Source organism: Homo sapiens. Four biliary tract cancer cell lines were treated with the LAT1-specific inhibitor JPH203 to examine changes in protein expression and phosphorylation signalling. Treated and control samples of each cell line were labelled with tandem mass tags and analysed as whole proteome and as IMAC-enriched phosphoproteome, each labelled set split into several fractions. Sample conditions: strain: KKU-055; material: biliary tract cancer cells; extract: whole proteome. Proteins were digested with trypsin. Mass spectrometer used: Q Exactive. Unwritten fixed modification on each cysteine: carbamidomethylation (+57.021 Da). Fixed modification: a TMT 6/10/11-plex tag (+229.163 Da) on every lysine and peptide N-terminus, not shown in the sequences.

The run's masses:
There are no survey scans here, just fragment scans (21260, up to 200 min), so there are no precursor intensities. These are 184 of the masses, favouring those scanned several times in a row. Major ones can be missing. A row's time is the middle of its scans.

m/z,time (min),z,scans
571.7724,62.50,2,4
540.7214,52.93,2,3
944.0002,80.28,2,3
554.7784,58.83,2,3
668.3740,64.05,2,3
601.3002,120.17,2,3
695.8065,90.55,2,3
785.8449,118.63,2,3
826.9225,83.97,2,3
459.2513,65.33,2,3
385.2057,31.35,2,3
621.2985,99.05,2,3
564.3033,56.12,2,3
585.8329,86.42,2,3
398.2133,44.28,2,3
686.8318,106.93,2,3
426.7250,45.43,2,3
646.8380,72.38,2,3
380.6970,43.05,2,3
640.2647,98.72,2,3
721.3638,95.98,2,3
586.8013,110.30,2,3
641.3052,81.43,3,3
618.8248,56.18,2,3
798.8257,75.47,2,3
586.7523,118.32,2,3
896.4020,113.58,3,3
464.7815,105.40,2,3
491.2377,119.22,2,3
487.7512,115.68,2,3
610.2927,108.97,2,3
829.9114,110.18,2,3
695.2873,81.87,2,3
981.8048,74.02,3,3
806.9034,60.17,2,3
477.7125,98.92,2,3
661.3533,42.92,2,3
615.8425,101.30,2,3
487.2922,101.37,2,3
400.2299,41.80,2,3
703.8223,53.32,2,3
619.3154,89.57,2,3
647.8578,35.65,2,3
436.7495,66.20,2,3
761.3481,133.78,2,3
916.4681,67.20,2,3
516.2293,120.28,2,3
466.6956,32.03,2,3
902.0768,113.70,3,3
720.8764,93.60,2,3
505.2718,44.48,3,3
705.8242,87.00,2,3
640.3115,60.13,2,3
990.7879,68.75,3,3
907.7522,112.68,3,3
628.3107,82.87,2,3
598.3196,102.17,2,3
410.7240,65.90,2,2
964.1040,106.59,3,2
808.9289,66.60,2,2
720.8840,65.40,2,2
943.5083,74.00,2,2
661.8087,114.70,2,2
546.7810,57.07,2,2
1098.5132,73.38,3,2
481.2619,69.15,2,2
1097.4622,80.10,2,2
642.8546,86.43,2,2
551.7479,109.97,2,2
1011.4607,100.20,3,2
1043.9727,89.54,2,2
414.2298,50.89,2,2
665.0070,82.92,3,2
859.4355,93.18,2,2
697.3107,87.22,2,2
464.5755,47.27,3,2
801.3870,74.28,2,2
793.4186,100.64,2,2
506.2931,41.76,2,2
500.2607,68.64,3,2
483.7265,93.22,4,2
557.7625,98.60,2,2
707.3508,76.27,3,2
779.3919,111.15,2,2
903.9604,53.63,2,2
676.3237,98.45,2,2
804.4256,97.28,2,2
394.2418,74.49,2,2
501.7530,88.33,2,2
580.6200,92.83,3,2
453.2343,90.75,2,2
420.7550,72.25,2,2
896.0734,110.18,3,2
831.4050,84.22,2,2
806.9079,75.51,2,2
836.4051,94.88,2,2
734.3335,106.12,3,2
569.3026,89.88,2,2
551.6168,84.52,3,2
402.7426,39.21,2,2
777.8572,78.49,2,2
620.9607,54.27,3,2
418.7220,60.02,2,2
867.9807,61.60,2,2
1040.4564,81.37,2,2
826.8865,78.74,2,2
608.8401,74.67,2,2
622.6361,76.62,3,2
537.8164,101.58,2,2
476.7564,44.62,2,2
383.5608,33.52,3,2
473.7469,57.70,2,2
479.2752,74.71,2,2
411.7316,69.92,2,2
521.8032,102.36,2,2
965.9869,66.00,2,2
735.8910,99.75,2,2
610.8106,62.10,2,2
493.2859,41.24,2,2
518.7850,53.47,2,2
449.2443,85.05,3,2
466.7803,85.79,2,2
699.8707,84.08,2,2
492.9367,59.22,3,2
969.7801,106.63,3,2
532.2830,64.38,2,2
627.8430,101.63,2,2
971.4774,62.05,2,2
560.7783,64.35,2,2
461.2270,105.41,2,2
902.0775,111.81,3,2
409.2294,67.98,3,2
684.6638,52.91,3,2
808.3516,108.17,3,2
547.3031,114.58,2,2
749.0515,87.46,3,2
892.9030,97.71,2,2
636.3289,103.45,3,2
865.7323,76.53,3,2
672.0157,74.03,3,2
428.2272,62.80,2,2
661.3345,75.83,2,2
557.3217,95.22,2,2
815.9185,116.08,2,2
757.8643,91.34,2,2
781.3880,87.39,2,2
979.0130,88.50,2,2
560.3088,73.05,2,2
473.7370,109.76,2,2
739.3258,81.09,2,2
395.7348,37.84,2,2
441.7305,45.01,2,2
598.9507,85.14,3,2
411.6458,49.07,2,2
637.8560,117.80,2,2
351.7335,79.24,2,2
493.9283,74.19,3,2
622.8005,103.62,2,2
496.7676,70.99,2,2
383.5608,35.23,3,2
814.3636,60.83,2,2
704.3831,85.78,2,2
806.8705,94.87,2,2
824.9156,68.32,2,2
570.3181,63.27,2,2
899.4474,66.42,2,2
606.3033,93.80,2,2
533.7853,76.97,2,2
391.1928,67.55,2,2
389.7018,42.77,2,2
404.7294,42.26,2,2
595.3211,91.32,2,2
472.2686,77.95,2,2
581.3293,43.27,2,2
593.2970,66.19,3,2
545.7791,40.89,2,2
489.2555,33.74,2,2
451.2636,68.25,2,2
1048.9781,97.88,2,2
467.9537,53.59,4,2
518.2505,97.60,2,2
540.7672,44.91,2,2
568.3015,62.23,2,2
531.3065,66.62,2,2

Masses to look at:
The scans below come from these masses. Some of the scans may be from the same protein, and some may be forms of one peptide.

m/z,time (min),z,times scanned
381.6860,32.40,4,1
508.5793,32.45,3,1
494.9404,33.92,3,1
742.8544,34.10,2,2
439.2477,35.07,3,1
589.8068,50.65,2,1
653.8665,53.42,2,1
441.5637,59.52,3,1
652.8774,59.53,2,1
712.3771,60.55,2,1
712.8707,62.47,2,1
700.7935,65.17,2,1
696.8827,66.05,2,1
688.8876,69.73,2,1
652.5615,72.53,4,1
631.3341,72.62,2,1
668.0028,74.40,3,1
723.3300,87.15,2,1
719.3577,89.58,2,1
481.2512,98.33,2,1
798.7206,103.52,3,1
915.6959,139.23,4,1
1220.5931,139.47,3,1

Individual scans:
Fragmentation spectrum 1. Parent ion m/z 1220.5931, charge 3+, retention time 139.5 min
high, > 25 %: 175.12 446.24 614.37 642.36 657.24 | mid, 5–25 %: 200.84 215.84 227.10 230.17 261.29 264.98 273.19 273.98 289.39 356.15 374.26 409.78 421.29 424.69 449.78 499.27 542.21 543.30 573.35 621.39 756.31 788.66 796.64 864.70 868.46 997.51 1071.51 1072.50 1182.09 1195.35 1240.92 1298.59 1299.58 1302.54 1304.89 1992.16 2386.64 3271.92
Assignment: TDPVPEEGEDVAATISATETLSEEEQEELRR, 0.90
From: Tumor protein D52 (TPD52, P55327)
Annotated peaks: 175.12: y1, 227.10: int. PE, 230.17: whole tag, 356.15: int. PEE, 446.24: b2, 542.21: int. PEEGE, 543.30: b3, 573.35: y4, 614.37: a4, 642.36: b4, 657.24: int. PEEGED, 868.46: b6, 997.51: b7, 1071.51: y8-NH3, 1072.50: y8-NH3 isotope, 1298.59: b10

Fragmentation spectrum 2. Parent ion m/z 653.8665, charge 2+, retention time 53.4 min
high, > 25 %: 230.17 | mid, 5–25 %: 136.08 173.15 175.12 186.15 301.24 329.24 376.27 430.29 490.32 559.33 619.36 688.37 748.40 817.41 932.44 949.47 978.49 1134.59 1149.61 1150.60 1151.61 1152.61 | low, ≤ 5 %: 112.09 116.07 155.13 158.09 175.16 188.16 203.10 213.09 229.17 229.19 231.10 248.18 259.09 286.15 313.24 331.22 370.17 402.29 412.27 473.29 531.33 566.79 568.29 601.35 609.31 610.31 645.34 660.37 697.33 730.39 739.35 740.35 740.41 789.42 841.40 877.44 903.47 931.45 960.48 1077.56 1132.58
Assignment: VTEEENK, 0.99
From: E3 SUMO-protein ligase RanBP2 (RANBP2, P49792) (or a close relative)
Annotated peaks: 230.17: whole tag, 301.24: a1, 329.24: b1, 376.27: y1, 402.29: a2, 412.27: b2-H2O, 430.29: b2, 473.29: y2-NH3, 490.32: y2, 531.33: a3, 559.33: b3, 601.35: y3-H2O, 619.36: y3, 660.37: a4, 688.37: b4, 730.39: y4-H2O, 748.40: y4, 789.42: a5, 817.41: b5, 877.44: y5, 931.45: b6, 960.48: y6-H2O, 978.49: y6

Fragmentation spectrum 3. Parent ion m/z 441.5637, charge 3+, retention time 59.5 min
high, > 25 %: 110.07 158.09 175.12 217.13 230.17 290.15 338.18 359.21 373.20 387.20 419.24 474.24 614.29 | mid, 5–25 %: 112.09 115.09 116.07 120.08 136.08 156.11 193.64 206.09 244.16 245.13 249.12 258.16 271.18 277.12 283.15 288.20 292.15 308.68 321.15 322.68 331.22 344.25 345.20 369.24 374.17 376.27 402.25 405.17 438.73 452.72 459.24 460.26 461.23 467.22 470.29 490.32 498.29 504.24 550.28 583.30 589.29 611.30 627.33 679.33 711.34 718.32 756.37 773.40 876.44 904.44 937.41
Assignment: REEEMMIR, 0.99
From: Splicing factor, proline- and glutamine-rich (SFPQ, P23246)
Annotated peaks: 112.09: imm R-NH3, 158.09: y1-NH3, 175.12: y1, 193.64: b1++, 230.17: whole tag, 258.16: b2++, 271.18: y2-NH3, 288.20: y2, 322.68: b3++, 387.20: b4++, 419.24: y3, 452.72: b5++, 498.29: b2-NH3, 550.28: y4, 627.33: b3-NH3, 679.33: y5, 756.37: b4-NH3, 773.40: b4, 876.44: a5, 904.44: b5, 937.41: y7

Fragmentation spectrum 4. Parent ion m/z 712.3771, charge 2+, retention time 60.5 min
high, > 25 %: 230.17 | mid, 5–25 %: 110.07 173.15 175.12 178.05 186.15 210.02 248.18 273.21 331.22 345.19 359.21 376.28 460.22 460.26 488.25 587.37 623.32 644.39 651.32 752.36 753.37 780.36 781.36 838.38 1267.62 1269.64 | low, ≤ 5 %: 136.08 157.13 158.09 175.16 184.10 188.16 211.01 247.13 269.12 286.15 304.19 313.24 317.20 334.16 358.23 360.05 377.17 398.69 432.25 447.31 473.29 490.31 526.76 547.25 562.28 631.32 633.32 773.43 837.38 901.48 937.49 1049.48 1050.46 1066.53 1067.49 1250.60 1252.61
Assignment: EEYEGPNK, 0.99
From: Splicing factor, proline- and glutamine-rich (SFPQ, P23246)
Annotated peaks: 136.08: imm Y, 230.17: whole tag, 269.12: int. GPN, 331.22: a1, 359.21: b1, 376.28: y1, 460.26: a2, 473.29: y2-NH3, 488.25: b2, 490.31: y2, 587.37: y3, 623.32: a3, 644.39: y4, 651.32: b3, 752.36: a4, 773.43: y5, 780.36: b4, 837.38: b5

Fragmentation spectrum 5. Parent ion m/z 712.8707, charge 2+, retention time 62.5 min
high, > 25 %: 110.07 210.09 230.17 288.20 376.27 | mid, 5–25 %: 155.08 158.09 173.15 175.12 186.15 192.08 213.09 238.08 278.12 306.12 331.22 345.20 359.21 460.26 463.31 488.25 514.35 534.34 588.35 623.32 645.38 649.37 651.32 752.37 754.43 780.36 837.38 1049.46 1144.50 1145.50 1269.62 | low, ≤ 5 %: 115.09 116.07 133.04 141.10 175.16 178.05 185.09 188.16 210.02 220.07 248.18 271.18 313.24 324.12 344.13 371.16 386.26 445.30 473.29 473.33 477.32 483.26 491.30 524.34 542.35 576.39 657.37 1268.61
Compared with scan 4, the neutral mass is about 0.99 Da heavier. The peaks in common include scan 4's b1, b2, b3, b4, b5 and y1. Moved by the same mass: scan 4's y2 to 491.30, y3 to 588.35, y4 to 645.38.
Assignment: EEYEGPN[Deamidated]K, 0.99
From: Splicing factor, proline- and glutamine-rich (SFPQ, P23246)
Annotated peaks: 230.17: whole tag, 331.22: a1, 359.21: b1, 376.27: y1, 460.26: a2, 473.29: y2-H2O, 488.25: b2, 491.30: y2, 588.35: y3, 623.32: a3, 645.38: y4, 651.32: b3, 752.37: a4, 780.36: b4, 837.38: b5, 1049.46: b7

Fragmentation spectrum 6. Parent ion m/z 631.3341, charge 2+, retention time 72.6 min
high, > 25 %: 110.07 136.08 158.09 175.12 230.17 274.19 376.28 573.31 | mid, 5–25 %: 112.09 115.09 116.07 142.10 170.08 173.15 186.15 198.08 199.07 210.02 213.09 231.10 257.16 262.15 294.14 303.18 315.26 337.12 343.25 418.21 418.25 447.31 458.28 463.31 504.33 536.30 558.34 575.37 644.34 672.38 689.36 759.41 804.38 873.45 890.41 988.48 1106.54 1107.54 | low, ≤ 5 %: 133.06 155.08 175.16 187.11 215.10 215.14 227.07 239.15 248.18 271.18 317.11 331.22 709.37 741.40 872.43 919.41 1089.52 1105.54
Assignment: LDDVSNDVR, 0.99
From: Dynein axonemal assembly factor 5 (DNAAF5, Q86Y56)
Annotated peaks: 112.09: imm R-NH3, 158.09: y1-NH3, 175.12: y1, 187.11: int. VS, 215.10: int. DV, 230.17: whole tag, 257.16: y2-NH3, 274.19: y2, 315.26: a1, 317.11: int. SND, 343.25: b1, 458.28: b2, 573.31: b3, 672.38: b4, 689.36: y6, 741.40: b5-H2O, 759.41: b5, 804.38: y7, 873.45: b6, 919.41: y8, 988.48: b7

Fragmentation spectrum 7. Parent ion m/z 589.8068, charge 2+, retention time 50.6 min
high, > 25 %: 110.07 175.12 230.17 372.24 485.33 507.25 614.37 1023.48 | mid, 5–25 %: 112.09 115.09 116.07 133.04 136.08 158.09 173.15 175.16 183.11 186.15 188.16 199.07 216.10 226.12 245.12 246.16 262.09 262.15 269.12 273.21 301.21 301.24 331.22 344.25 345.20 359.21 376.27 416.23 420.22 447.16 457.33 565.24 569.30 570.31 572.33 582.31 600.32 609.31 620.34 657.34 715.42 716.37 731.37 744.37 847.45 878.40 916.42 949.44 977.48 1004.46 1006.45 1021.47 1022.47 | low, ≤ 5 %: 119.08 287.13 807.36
Assignment: AALETCER, 0.99
From: Peroxisome assembly protein 26 (PEX26, Q7Z412)
Annotated peaks: 112.09: imm R-NH3, 133.04: imm C(cam), 158.09: y1-NH3, 175.12: y1, 230.17: whole tag, 273.21: a1, 287.13: y2-NH3, 301.21: b1, 344.25: a2, 372.24: b2, 447.16: y3-NH3, 457.33: a3, 485.33: b3, 565.24: y4, 614.37: b4, 715.42: b5, 807.36: y6, 878.40: y7

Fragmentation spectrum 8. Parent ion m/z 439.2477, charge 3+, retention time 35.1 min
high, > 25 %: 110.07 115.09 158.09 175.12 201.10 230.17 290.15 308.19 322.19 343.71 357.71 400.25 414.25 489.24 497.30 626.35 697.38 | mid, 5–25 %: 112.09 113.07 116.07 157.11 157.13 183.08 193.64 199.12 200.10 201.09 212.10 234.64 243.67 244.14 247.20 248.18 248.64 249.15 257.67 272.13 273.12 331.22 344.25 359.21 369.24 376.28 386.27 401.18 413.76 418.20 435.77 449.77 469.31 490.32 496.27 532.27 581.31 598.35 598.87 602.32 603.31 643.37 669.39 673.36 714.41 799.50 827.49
Assignment: RQEAIAQN[Deamidated]R, 0.99
From: Pre-mRNA-processing-splicing factor 8 (PRPF8, Q6P2Q9)
Annotated peaks: 112.09: imm R-NH3, 157.11: y1-H2O, 158.09: y1-NH3, 175.12: y1, 183.08: int. EA-H2O, 193.64: b1++, 200.10: int. AQ, 201.09: int. EA, 230.17: whole tag, 249.15: b2-NH3++, 257.67: b2++, 272.13: y2-H2O, 273.12: y2-NH3, 290.15: y2, 322.19: b3++, 357.71: b4++, 386.27: b1, 401.18: y3-NH3, 414.25: b5++, 418.20: y3, 449.77: b6++, 489.24: y4, 497.30: b2-NH3, 602.32: y5, 626.35: b3-NH3, 643.37: b3, 673.36: y6, 697.38: b4-NH3, 714.41: b4, 799.50: a5, 827.49: b5

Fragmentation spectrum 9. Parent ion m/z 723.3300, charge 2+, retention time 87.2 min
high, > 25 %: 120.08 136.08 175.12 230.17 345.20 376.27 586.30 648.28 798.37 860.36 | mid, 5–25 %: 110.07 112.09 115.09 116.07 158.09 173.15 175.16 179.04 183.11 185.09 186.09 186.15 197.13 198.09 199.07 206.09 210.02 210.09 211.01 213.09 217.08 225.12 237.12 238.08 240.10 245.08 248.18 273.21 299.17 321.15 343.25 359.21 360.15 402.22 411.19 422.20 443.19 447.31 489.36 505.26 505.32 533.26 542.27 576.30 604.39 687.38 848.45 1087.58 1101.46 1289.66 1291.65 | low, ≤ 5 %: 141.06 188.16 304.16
Assignment: DGMDPDFTYR, 0.99
From: Protein diaphanous homolog 3 (DIAPH3, Q9NSV4)
Annotated peaks: 112.09: imm R-NH3, 120.08: imm F, 136.08: imm Y, 158.09: y1-NH3, 175.12: y1, 185.09: int. DP-CO, 213.09: int. DP, 230.17: whole tag, 321.15: y2-NH3, 345.20: b1, 360.15: int. PDF, 402.22: b2, 422.20: y3-NH3, 505.26: a3, 533.26: b3, 586.30: y4, 648.28: b4, 798.37: y6, 860.36: b6, 1101.46: y9

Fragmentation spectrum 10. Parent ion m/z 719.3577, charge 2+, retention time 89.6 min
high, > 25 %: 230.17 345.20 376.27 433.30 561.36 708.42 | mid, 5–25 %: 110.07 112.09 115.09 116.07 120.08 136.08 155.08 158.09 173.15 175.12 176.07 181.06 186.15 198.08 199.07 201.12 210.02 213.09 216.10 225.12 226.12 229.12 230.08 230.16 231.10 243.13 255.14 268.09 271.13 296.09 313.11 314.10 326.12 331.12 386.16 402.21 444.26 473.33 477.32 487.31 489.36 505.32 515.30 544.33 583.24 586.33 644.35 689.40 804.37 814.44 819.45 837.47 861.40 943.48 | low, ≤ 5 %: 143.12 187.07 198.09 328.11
Assignment: no confident match

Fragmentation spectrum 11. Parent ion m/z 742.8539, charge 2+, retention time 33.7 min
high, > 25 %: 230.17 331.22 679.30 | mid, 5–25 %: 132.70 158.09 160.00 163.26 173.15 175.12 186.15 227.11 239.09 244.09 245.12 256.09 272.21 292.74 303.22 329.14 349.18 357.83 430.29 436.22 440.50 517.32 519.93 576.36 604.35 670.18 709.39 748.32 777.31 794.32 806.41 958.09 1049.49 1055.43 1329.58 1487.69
Assignment: TVSSSN[Deamidated]GGESSSR, 0.99
From: PEST proteolytic signal-containing nuclear protein (PCNP, Q8WW12)
Annotated peaks: 158.09: y1-NH3, 175.12: y1, 230.17: whole tag, 244.09: int. GGE, 245.12: y2-NH3, 303.22: a1, 331.22: b1, 349.18: y3, 430.29: b2, 436.22: y4, 517.32: b3, 576.36: a4, 604.35: b4, 679.30: y7, 794.32: y8, 806.41: b6, 1049.49: b9, 1055.43: y11

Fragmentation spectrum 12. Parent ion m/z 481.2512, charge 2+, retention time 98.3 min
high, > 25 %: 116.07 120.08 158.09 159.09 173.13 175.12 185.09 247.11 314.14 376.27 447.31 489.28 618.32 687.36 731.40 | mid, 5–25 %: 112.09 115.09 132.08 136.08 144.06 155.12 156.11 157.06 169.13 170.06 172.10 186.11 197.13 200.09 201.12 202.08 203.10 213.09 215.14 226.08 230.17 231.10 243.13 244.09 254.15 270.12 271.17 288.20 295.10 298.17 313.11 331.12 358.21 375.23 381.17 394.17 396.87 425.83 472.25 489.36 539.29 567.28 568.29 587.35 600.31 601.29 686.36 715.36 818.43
Assignment: none found

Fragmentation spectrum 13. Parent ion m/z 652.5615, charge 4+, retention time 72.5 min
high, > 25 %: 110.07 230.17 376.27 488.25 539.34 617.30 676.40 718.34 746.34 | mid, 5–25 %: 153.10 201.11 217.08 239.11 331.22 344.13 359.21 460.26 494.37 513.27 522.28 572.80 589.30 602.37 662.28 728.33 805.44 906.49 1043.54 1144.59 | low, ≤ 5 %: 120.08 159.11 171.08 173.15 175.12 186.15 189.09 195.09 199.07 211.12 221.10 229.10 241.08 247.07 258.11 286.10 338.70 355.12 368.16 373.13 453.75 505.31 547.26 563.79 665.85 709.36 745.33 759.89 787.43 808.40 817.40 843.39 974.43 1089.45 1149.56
Assignment: EEEEPMDTSSVTHTEHYK, 0.99
From: Heterogeneous nuclear ribonucleoprotein R (HNRNPR, O43390)
Annotated peaks: 110.07: imm H, 171.08: int. TS-H2O, 189.09: int. TS, 199.07: int. DT-H2O, 201.11: int. PM-CO, 211.12: int. TH-CO, 217.08: int. DT, 221.10: int. TH-H2O, 229.10: int. PM, 230.17: whole tag, 239.11: int. TH, 247.07: int. MD, 331.22: a1, 338.70: y3++, 344.13: int. PMD, 359.21: b1, 368.16: int. HTE, 376.27: y1, 453.75: y5++, 460.26: a2, 488.25: b2, 513.27: y6-H2O++, 522.28: y6++, 539.34: y2, 563.79: y7-H2O++, 572.80: y7++, 589.30: a3, 617.30: b3, 665.85: y9++, 676.40: y3, 709.36: y10++, 718.34: a4, 728.33: b4-H2O, 746.34: b4, 759.89: y11++, 787.43: y4-H2O, 805.44: y4, 808.40: y12-H2O++, 817.40: y12++, 843.39: b5, 906.49: y5, 974.43: b6, 1043.54: y6, 1089.45: b7, 1144.59: y7

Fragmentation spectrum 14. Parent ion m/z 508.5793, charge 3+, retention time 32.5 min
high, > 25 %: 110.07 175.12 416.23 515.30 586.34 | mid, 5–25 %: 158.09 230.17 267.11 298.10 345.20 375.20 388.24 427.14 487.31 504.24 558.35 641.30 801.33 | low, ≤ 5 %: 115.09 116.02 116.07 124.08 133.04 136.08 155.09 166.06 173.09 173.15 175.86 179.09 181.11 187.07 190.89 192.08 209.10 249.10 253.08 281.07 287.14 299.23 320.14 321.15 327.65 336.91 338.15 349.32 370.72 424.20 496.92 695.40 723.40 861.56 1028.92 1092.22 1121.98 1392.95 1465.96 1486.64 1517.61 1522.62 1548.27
Assignment: DAVAHCHEAER, 0.99
From: E3 SUMO-protein ligase RanBP2 (RANBP2, P49792) (or a close relative)
Annotated peaks: 110.07: imm H, 133.04: imm C(cam), 158.09: y1-NH3, 175.12: y1, 181.11: int. AH-CO, 209.10: int. AH, 230.17: whole tag, 249.10: int. HE-H2O, 267.11: int. HE, 287.14: y2-NH3, 298.10: int. HC, 320.14: int. HEA-H2O, 321.15: y5++, 338.15: int. HEA, 345.20: b1, 375.20: y3, 388.24: a2, 416.23: b2, 427.14: int. CHE, 487.31: a3, 504.24: y4, 515.30: b3, 558.35: a4, 586.34: b4, 641.30: y5, 695.40: a5, 723.40: b5, 801.33: y6

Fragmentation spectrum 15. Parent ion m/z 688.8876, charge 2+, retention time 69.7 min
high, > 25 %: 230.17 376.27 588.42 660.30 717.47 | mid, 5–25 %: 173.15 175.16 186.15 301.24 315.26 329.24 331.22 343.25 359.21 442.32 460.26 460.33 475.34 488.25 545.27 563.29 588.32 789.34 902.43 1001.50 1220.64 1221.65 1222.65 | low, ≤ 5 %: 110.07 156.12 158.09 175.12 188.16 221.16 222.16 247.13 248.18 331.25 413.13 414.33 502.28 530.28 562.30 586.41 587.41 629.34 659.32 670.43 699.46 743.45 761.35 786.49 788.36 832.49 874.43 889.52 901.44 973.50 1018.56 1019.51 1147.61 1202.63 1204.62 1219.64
Assignment: EEGN[Deamidated]ELVK, 0.99
From: Mitochondrial import receptor subunit TOM34 (TOMM34, Q15785)
Annotated peaks: 230.17: whole tag, 331.22: a1, 359.21: b1, 376.27: y1, 460.26: a2, 475.34: y2, 488.25: b2, 545.27: b3, 588.42: y3, 660.30: b4, 699.46: y4-H2O, 717.47: y4, 761.35: a5, 789.34: b5, 832.49: y5, 874.43: a6, 889.52: y6, 902.43: b6, 973.50: a7, 1001.50: b7, 1018.56: y7

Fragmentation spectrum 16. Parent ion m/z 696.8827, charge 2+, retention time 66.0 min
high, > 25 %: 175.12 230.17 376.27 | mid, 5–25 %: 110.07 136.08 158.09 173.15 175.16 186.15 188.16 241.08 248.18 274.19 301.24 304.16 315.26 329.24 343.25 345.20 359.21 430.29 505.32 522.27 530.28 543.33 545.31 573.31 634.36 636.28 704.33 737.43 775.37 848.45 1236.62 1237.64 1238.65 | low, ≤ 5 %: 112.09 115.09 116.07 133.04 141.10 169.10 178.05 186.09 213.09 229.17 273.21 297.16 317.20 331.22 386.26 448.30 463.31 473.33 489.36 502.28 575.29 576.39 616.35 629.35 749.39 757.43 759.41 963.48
Assignment: VTN[Deamidated]VDEEK, 0.99
From: Protein RRP5 homolog (PDCD11, Q14690)
Annotated peaks: 230.17: whole tag, 301.24: a1, 329.24: b1, 376.27: y1, 430.29: b2, 505.32: y2, 545.31: b3, 616.35: y3-H2O, 634.36: y3, 749.39: y4, 759.41: b5, 848.45: y5, 963.48: y6

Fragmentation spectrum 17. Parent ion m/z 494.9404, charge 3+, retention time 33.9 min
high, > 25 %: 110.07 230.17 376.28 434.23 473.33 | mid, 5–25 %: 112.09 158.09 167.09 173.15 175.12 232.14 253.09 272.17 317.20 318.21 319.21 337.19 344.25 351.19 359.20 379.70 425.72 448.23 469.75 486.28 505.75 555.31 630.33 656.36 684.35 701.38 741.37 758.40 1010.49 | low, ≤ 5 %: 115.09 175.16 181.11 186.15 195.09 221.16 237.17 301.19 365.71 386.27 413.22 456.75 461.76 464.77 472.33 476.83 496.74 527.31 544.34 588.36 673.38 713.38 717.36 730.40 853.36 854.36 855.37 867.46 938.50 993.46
Assignment: RGEEGHDPK, 0.99
From: Heterogeneous nuclear ribonucleoprotein A3 (HNRNPA3, P51991)
Annotated peaks: 110.07: imm H, 112.09: imm R-NH3, 167.09: int. GH-CO, 195.09: int. GH, 230.17: whole tag, 237.17: y2++, 253.09: int. HD, 351.19: b4++, 376.28: y1, 379.70: b5++, 386.27: b1, 448.23: b6++, 473.33: y2, 496.74: b7-H2O++, 505.75: b7++, 544.34: a3, 555.31: b3-NH3, 588.36: y3, 673.38: a4, 684.35: b4-NH3, 701.38: b4, 730.40: a5, 741.37: b5-NH3, 758.40: b5, 993.46: b7-NH3, 1010.49: b7

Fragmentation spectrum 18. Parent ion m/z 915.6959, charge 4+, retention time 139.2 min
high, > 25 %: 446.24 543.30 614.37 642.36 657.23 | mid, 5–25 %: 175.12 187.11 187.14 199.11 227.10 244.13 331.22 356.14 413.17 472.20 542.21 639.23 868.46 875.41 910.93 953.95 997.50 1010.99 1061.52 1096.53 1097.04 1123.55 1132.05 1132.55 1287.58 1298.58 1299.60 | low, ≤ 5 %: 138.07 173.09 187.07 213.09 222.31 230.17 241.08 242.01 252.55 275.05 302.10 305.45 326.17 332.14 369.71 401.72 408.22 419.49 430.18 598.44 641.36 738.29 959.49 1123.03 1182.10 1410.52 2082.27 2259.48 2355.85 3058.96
Same neutral mass as scan 1, in a different charge state and at about the same time. The peaks in common include that scan's b2, b3, b4, b6, b7, b10 and y1.
Assignment: TDPVPEEGEDVAATISATETLSEEEQEELRR, 0.90
From: Tumor protein D52 (TPD52, P55327)
Annotated peaks: 173.09: int. AT, 175.12: y1, 187.07: int. EG, 199.11: int. PE-CO, 213.09: int. DP, 227.10: int. PE, 230.17: whole tag, 244.13: int. AAT, 302.10: int. GED, 326.17: int. VPE, 331.22: b1, 332.14: int. TET, 356.14: int. PEE, 413.17: int. PEEG, 446.24: b2, 542.21: int. PEEGE, 543.30: b3, 614.37: a4, 642.36: b4, 657.23: int. PEEGED, 868.46: b6, 953.95: y16++, 959.49: y7, 997.50: b7, 1096.53: y19++, 1097.04: y19++ isotope, 1132.05: y20++, 1132.55: y20++ isotope, 1287.58: y10-NH3, 1298.58: b10

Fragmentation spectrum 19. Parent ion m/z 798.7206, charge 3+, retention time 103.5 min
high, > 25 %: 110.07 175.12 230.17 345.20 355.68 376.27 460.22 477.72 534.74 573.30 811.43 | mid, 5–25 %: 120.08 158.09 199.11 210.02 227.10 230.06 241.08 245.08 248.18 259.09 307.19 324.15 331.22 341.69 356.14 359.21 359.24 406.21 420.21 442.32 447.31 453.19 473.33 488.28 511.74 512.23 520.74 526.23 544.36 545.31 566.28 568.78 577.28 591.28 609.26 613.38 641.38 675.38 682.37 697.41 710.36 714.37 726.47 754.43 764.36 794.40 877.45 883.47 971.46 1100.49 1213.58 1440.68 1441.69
Assignment: N[Deamidated]DIHEDNLLECPPEELAR, 0.99
From: Helicase-like transcription factor (HLTF, Q14527)
Annotated peaks: 110.07: imm H, 158.09: y1-NH3, 175.12: y1, 199.11: int. PE-CO, 227.10: int. PE, 230.17: whole tag, 241.08: int. EE-H2O, 245.08: int. ED, 259.09: int. EE, 324.15: int. PPE, 345.20: b1, 355.68: b4++, 356.14: int. PEE, 359.24: y3, 406.21: y7++, 420.21: b5++, 453.19: int. PPEE, 460.22: b2, 477.72: b6++, 488.28: y4, 526.23: b7-NH3++, 534.74: b7++, 545.31: a3, 566.28: int. PPEEL, 573.30: b3, 591.28: b8++, 682.37: a4, 710.36: b4, 714.37: y6, 794.40: y7-NH3, 811.43: y7, 971.46: y8, 1100.49: y9, 1213.58: y10

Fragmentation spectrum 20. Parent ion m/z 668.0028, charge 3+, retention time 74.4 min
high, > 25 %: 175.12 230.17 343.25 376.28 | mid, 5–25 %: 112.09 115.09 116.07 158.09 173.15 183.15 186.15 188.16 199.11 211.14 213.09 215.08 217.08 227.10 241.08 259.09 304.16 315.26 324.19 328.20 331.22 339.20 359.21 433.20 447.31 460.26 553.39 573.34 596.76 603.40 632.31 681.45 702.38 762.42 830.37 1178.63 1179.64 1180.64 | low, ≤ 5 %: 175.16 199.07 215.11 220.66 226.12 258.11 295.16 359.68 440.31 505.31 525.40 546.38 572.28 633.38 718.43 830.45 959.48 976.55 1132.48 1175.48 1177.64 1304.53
Assignment: LPLQESEEEEREER, 0.99
From: Nuclear autoantigen Sp-100 (SP100, P23497)
Annotated peaks: 112.09: imm R-NH3, 158.09: y1-NH3, 175.12: y1, 230.17: whole tag, 295.16: y4++, 304.16: y2, 315.26: a1, 339.20: int. PLQ, 343.25: b1, 359.68: y5++, 433.20: y3, 440.31: b2, 525.40: a3, 553.39: b3, 572.28: y4-NH3, 596.76: y9++, 681.45: b4, 830.37: y13++, 1175.48: y9-NH3, 1304.53: y10-NH3

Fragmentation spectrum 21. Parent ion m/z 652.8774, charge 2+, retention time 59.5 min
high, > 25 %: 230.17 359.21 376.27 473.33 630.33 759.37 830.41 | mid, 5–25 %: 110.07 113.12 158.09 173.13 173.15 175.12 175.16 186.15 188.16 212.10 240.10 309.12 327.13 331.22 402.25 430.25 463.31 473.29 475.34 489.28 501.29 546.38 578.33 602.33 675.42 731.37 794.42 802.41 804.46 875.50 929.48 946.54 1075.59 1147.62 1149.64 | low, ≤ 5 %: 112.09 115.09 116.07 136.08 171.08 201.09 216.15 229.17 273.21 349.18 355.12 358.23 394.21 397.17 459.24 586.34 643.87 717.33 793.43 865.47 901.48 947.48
Assignment: EAAQ[Deamidated]EAVK, 0.99
From: Heterogeneous nuclear ribonucleoprotein R (HNRNPR, O43390) (or a close relative)
Annotated peaks: 201.09: int. AQ[Deamidated], 230.17: whole tag, 331.22: a1, 359.21: b1, 376.27: y1, 430.25: b2, 473.29: a3, 475.34: y2, 501.29: b3, 546.38: y3, 602.33: a4, 630.33: b4, 643.87: p-H2O++, 675.42: y4, 731.37: a5, 759.37: b5, 802.41: a6, 804.46: y5, 830.41: b6, 875.50: y6, 901.48: a7, 929.48: b7, 946.54: y7

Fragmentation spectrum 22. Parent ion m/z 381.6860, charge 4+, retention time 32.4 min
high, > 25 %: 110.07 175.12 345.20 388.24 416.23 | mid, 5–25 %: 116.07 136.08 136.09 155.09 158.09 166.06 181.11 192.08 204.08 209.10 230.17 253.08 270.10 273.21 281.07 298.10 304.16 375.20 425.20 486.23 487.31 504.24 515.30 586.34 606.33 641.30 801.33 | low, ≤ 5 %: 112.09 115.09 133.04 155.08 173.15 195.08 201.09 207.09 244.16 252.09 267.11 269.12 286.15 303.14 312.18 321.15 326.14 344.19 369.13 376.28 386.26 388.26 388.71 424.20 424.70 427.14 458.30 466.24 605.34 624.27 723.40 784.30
The same neutral mass as scan 14, at another charge and at about the same time. Recurring here: that scan's b4, b5, y1, y3, y4, y5, y5++ and y6.
Assignment: DAVAHCHEAER, 0.99
From: E3 SUMO-protein ligase RanBP2 (RANBP2, P49792) (or a close relative)
Annotated peaks: 110.07: imm H, 112.09: imm R-NH3, 133.04: imm C(cam), 158.09: y1-NH3, 175.12: y1, 181.11: int. AH-CO, 201.09: int. EA, 209.10: int. AH, 230.17: whole tag, 267.11: int. HE, 270.10: int. HC-CO, 286.15: y2-H2O, 298.10: int. HC, 304.16: y2, 321.15: y5++, 345.20: b1, 369.13: int. AHC, 375.20: y3, 388.24: a2, 416.23: b2, 427.14: int. CHE, 486.23: y4-H2O, 487.31: a3, 504.24: y4, 515.30: b3, 586.34: b4, 624.27: y5-NH3, 641.30: y5, 723.40: b5, 784.30: y6-NH3, 801.33: y6

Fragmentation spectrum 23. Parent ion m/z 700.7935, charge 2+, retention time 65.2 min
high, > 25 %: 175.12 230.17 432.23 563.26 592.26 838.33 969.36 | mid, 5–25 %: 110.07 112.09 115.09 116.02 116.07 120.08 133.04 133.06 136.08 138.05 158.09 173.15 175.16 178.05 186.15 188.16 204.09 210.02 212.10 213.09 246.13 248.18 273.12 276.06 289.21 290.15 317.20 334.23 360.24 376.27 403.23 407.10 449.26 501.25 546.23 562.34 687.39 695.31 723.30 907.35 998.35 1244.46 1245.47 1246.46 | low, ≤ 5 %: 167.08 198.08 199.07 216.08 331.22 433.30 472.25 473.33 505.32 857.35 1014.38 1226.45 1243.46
Assignment: SN[Deamidated]CMDCLDR, 0.99
From: Phosphatidylinositol-3-phosphatase SAC1 (SACM1L, Q9NTJ5)
Annotated peaks: 112.09: imm R-NH3, 133.04: imm C(cam), 158.09: y1-NH3, 175.12: y1, 230.17: whole tag, 273.12: y2-NH3, 276.06: int. N[Deamidated]C, 289.21: a1, 290.15: y2, 317.20: b1, 403.23: y3, 407.10: int. N[Deamidated]CM, 432.23: b2, 546.23: y4-NH3, 563.26: y4, 592.26: b3, 695.31: a4, 723.30: b4, 838.33: b5, 969.36: y7, 998.35: b6

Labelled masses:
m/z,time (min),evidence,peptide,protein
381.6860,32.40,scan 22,DAVAHCHEAER,RANBP2 (or a close relative)
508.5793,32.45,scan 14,DAVAHCHEAER,RANBP2 (or a close relative)
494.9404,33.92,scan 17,RGEEGHDPK,HNRNPA3
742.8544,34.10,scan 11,TVSSSN[Deamidated]GGESSSR,PCNP
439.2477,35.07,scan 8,RQEAIAQN[Deamidated]R,PRPF8
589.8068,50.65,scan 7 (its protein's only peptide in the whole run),AALETCER,PEX26 (rests on one peptide)
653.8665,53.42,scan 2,VTEEENK,RANBP2 (or a close relative)
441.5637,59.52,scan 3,REEEMMIR,SFPQ
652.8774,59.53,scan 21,EAAQ[Deamidated]EAVK,HNRNPR (or a close relative)
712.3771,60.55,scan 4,EEYEGPNK,SFPQ
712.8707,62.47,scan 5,EEYEGPN[Deamidated]K,SFPQ
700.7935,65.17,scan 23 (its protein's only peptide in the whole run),SN[Deamidated]CMDCLDR,SACM1L (rests on one peptide)
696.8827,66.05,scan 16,VTN[Deamidated]VDEEK,PDCD11
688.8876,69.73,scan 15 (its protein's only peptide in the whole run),EEGN[Deamidated]ELVK,TOMM34 (rests on one peptide)
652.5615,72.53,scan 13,EEEEPMDTSSVTHTEHYK,HNRNPR
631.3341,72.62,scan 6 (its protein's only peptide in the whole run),LDDVSNDVR,DNAAF5 (rests on one peptide)
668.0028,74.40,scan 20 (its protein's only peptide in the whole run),LPLQESEEEEREER,SP100 (rests on one peptide)
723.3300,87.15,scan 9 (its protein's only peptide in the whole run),DGMDPDFTYR,DIAPH3 (rests on one peptide)
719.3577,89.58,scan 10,no label,-
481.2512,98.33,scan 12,no label,-
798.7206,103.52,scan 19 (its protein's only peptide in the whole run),N[Deamidated]DIHEDNLLECPPEELAR,HLTF (rests on one peptide)
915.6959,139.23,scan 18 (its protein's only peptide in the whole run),TDPVPEEGEDVAATISATETLSEEEQEELRR,TPD52 (rests on one peptide)
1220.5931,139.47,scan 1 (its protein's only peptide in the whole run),TDPVPEEGEDVAATISATETLSEEEQEELRR,TPD52 (rests on one peptide)

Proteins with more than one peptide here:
- Scans 2, 14 and 22: 2 peptides of E3 SUMO-protein ligase RanBP2 (RANBP2, P49792). These scans cover residues 183-193 and 2191-2197 of its 3224 residues. Each could also come from a close relative.
- Scans 3, 4 and 5: 2 peptides of Splicing factor, proline- and glutamine-rich (SFPQ, P23246). These scans cover residues 574-581 and 696-703 of its 707 residues.
- Scans 13 and 21: 2 peptides of Heterogeneous nuclear ribonucleoprotein R (HNRNPR, O43390). These scans cover residues 14-31 and 217-224 of its 633 residues. 1 of the peptides could also come from a close relative.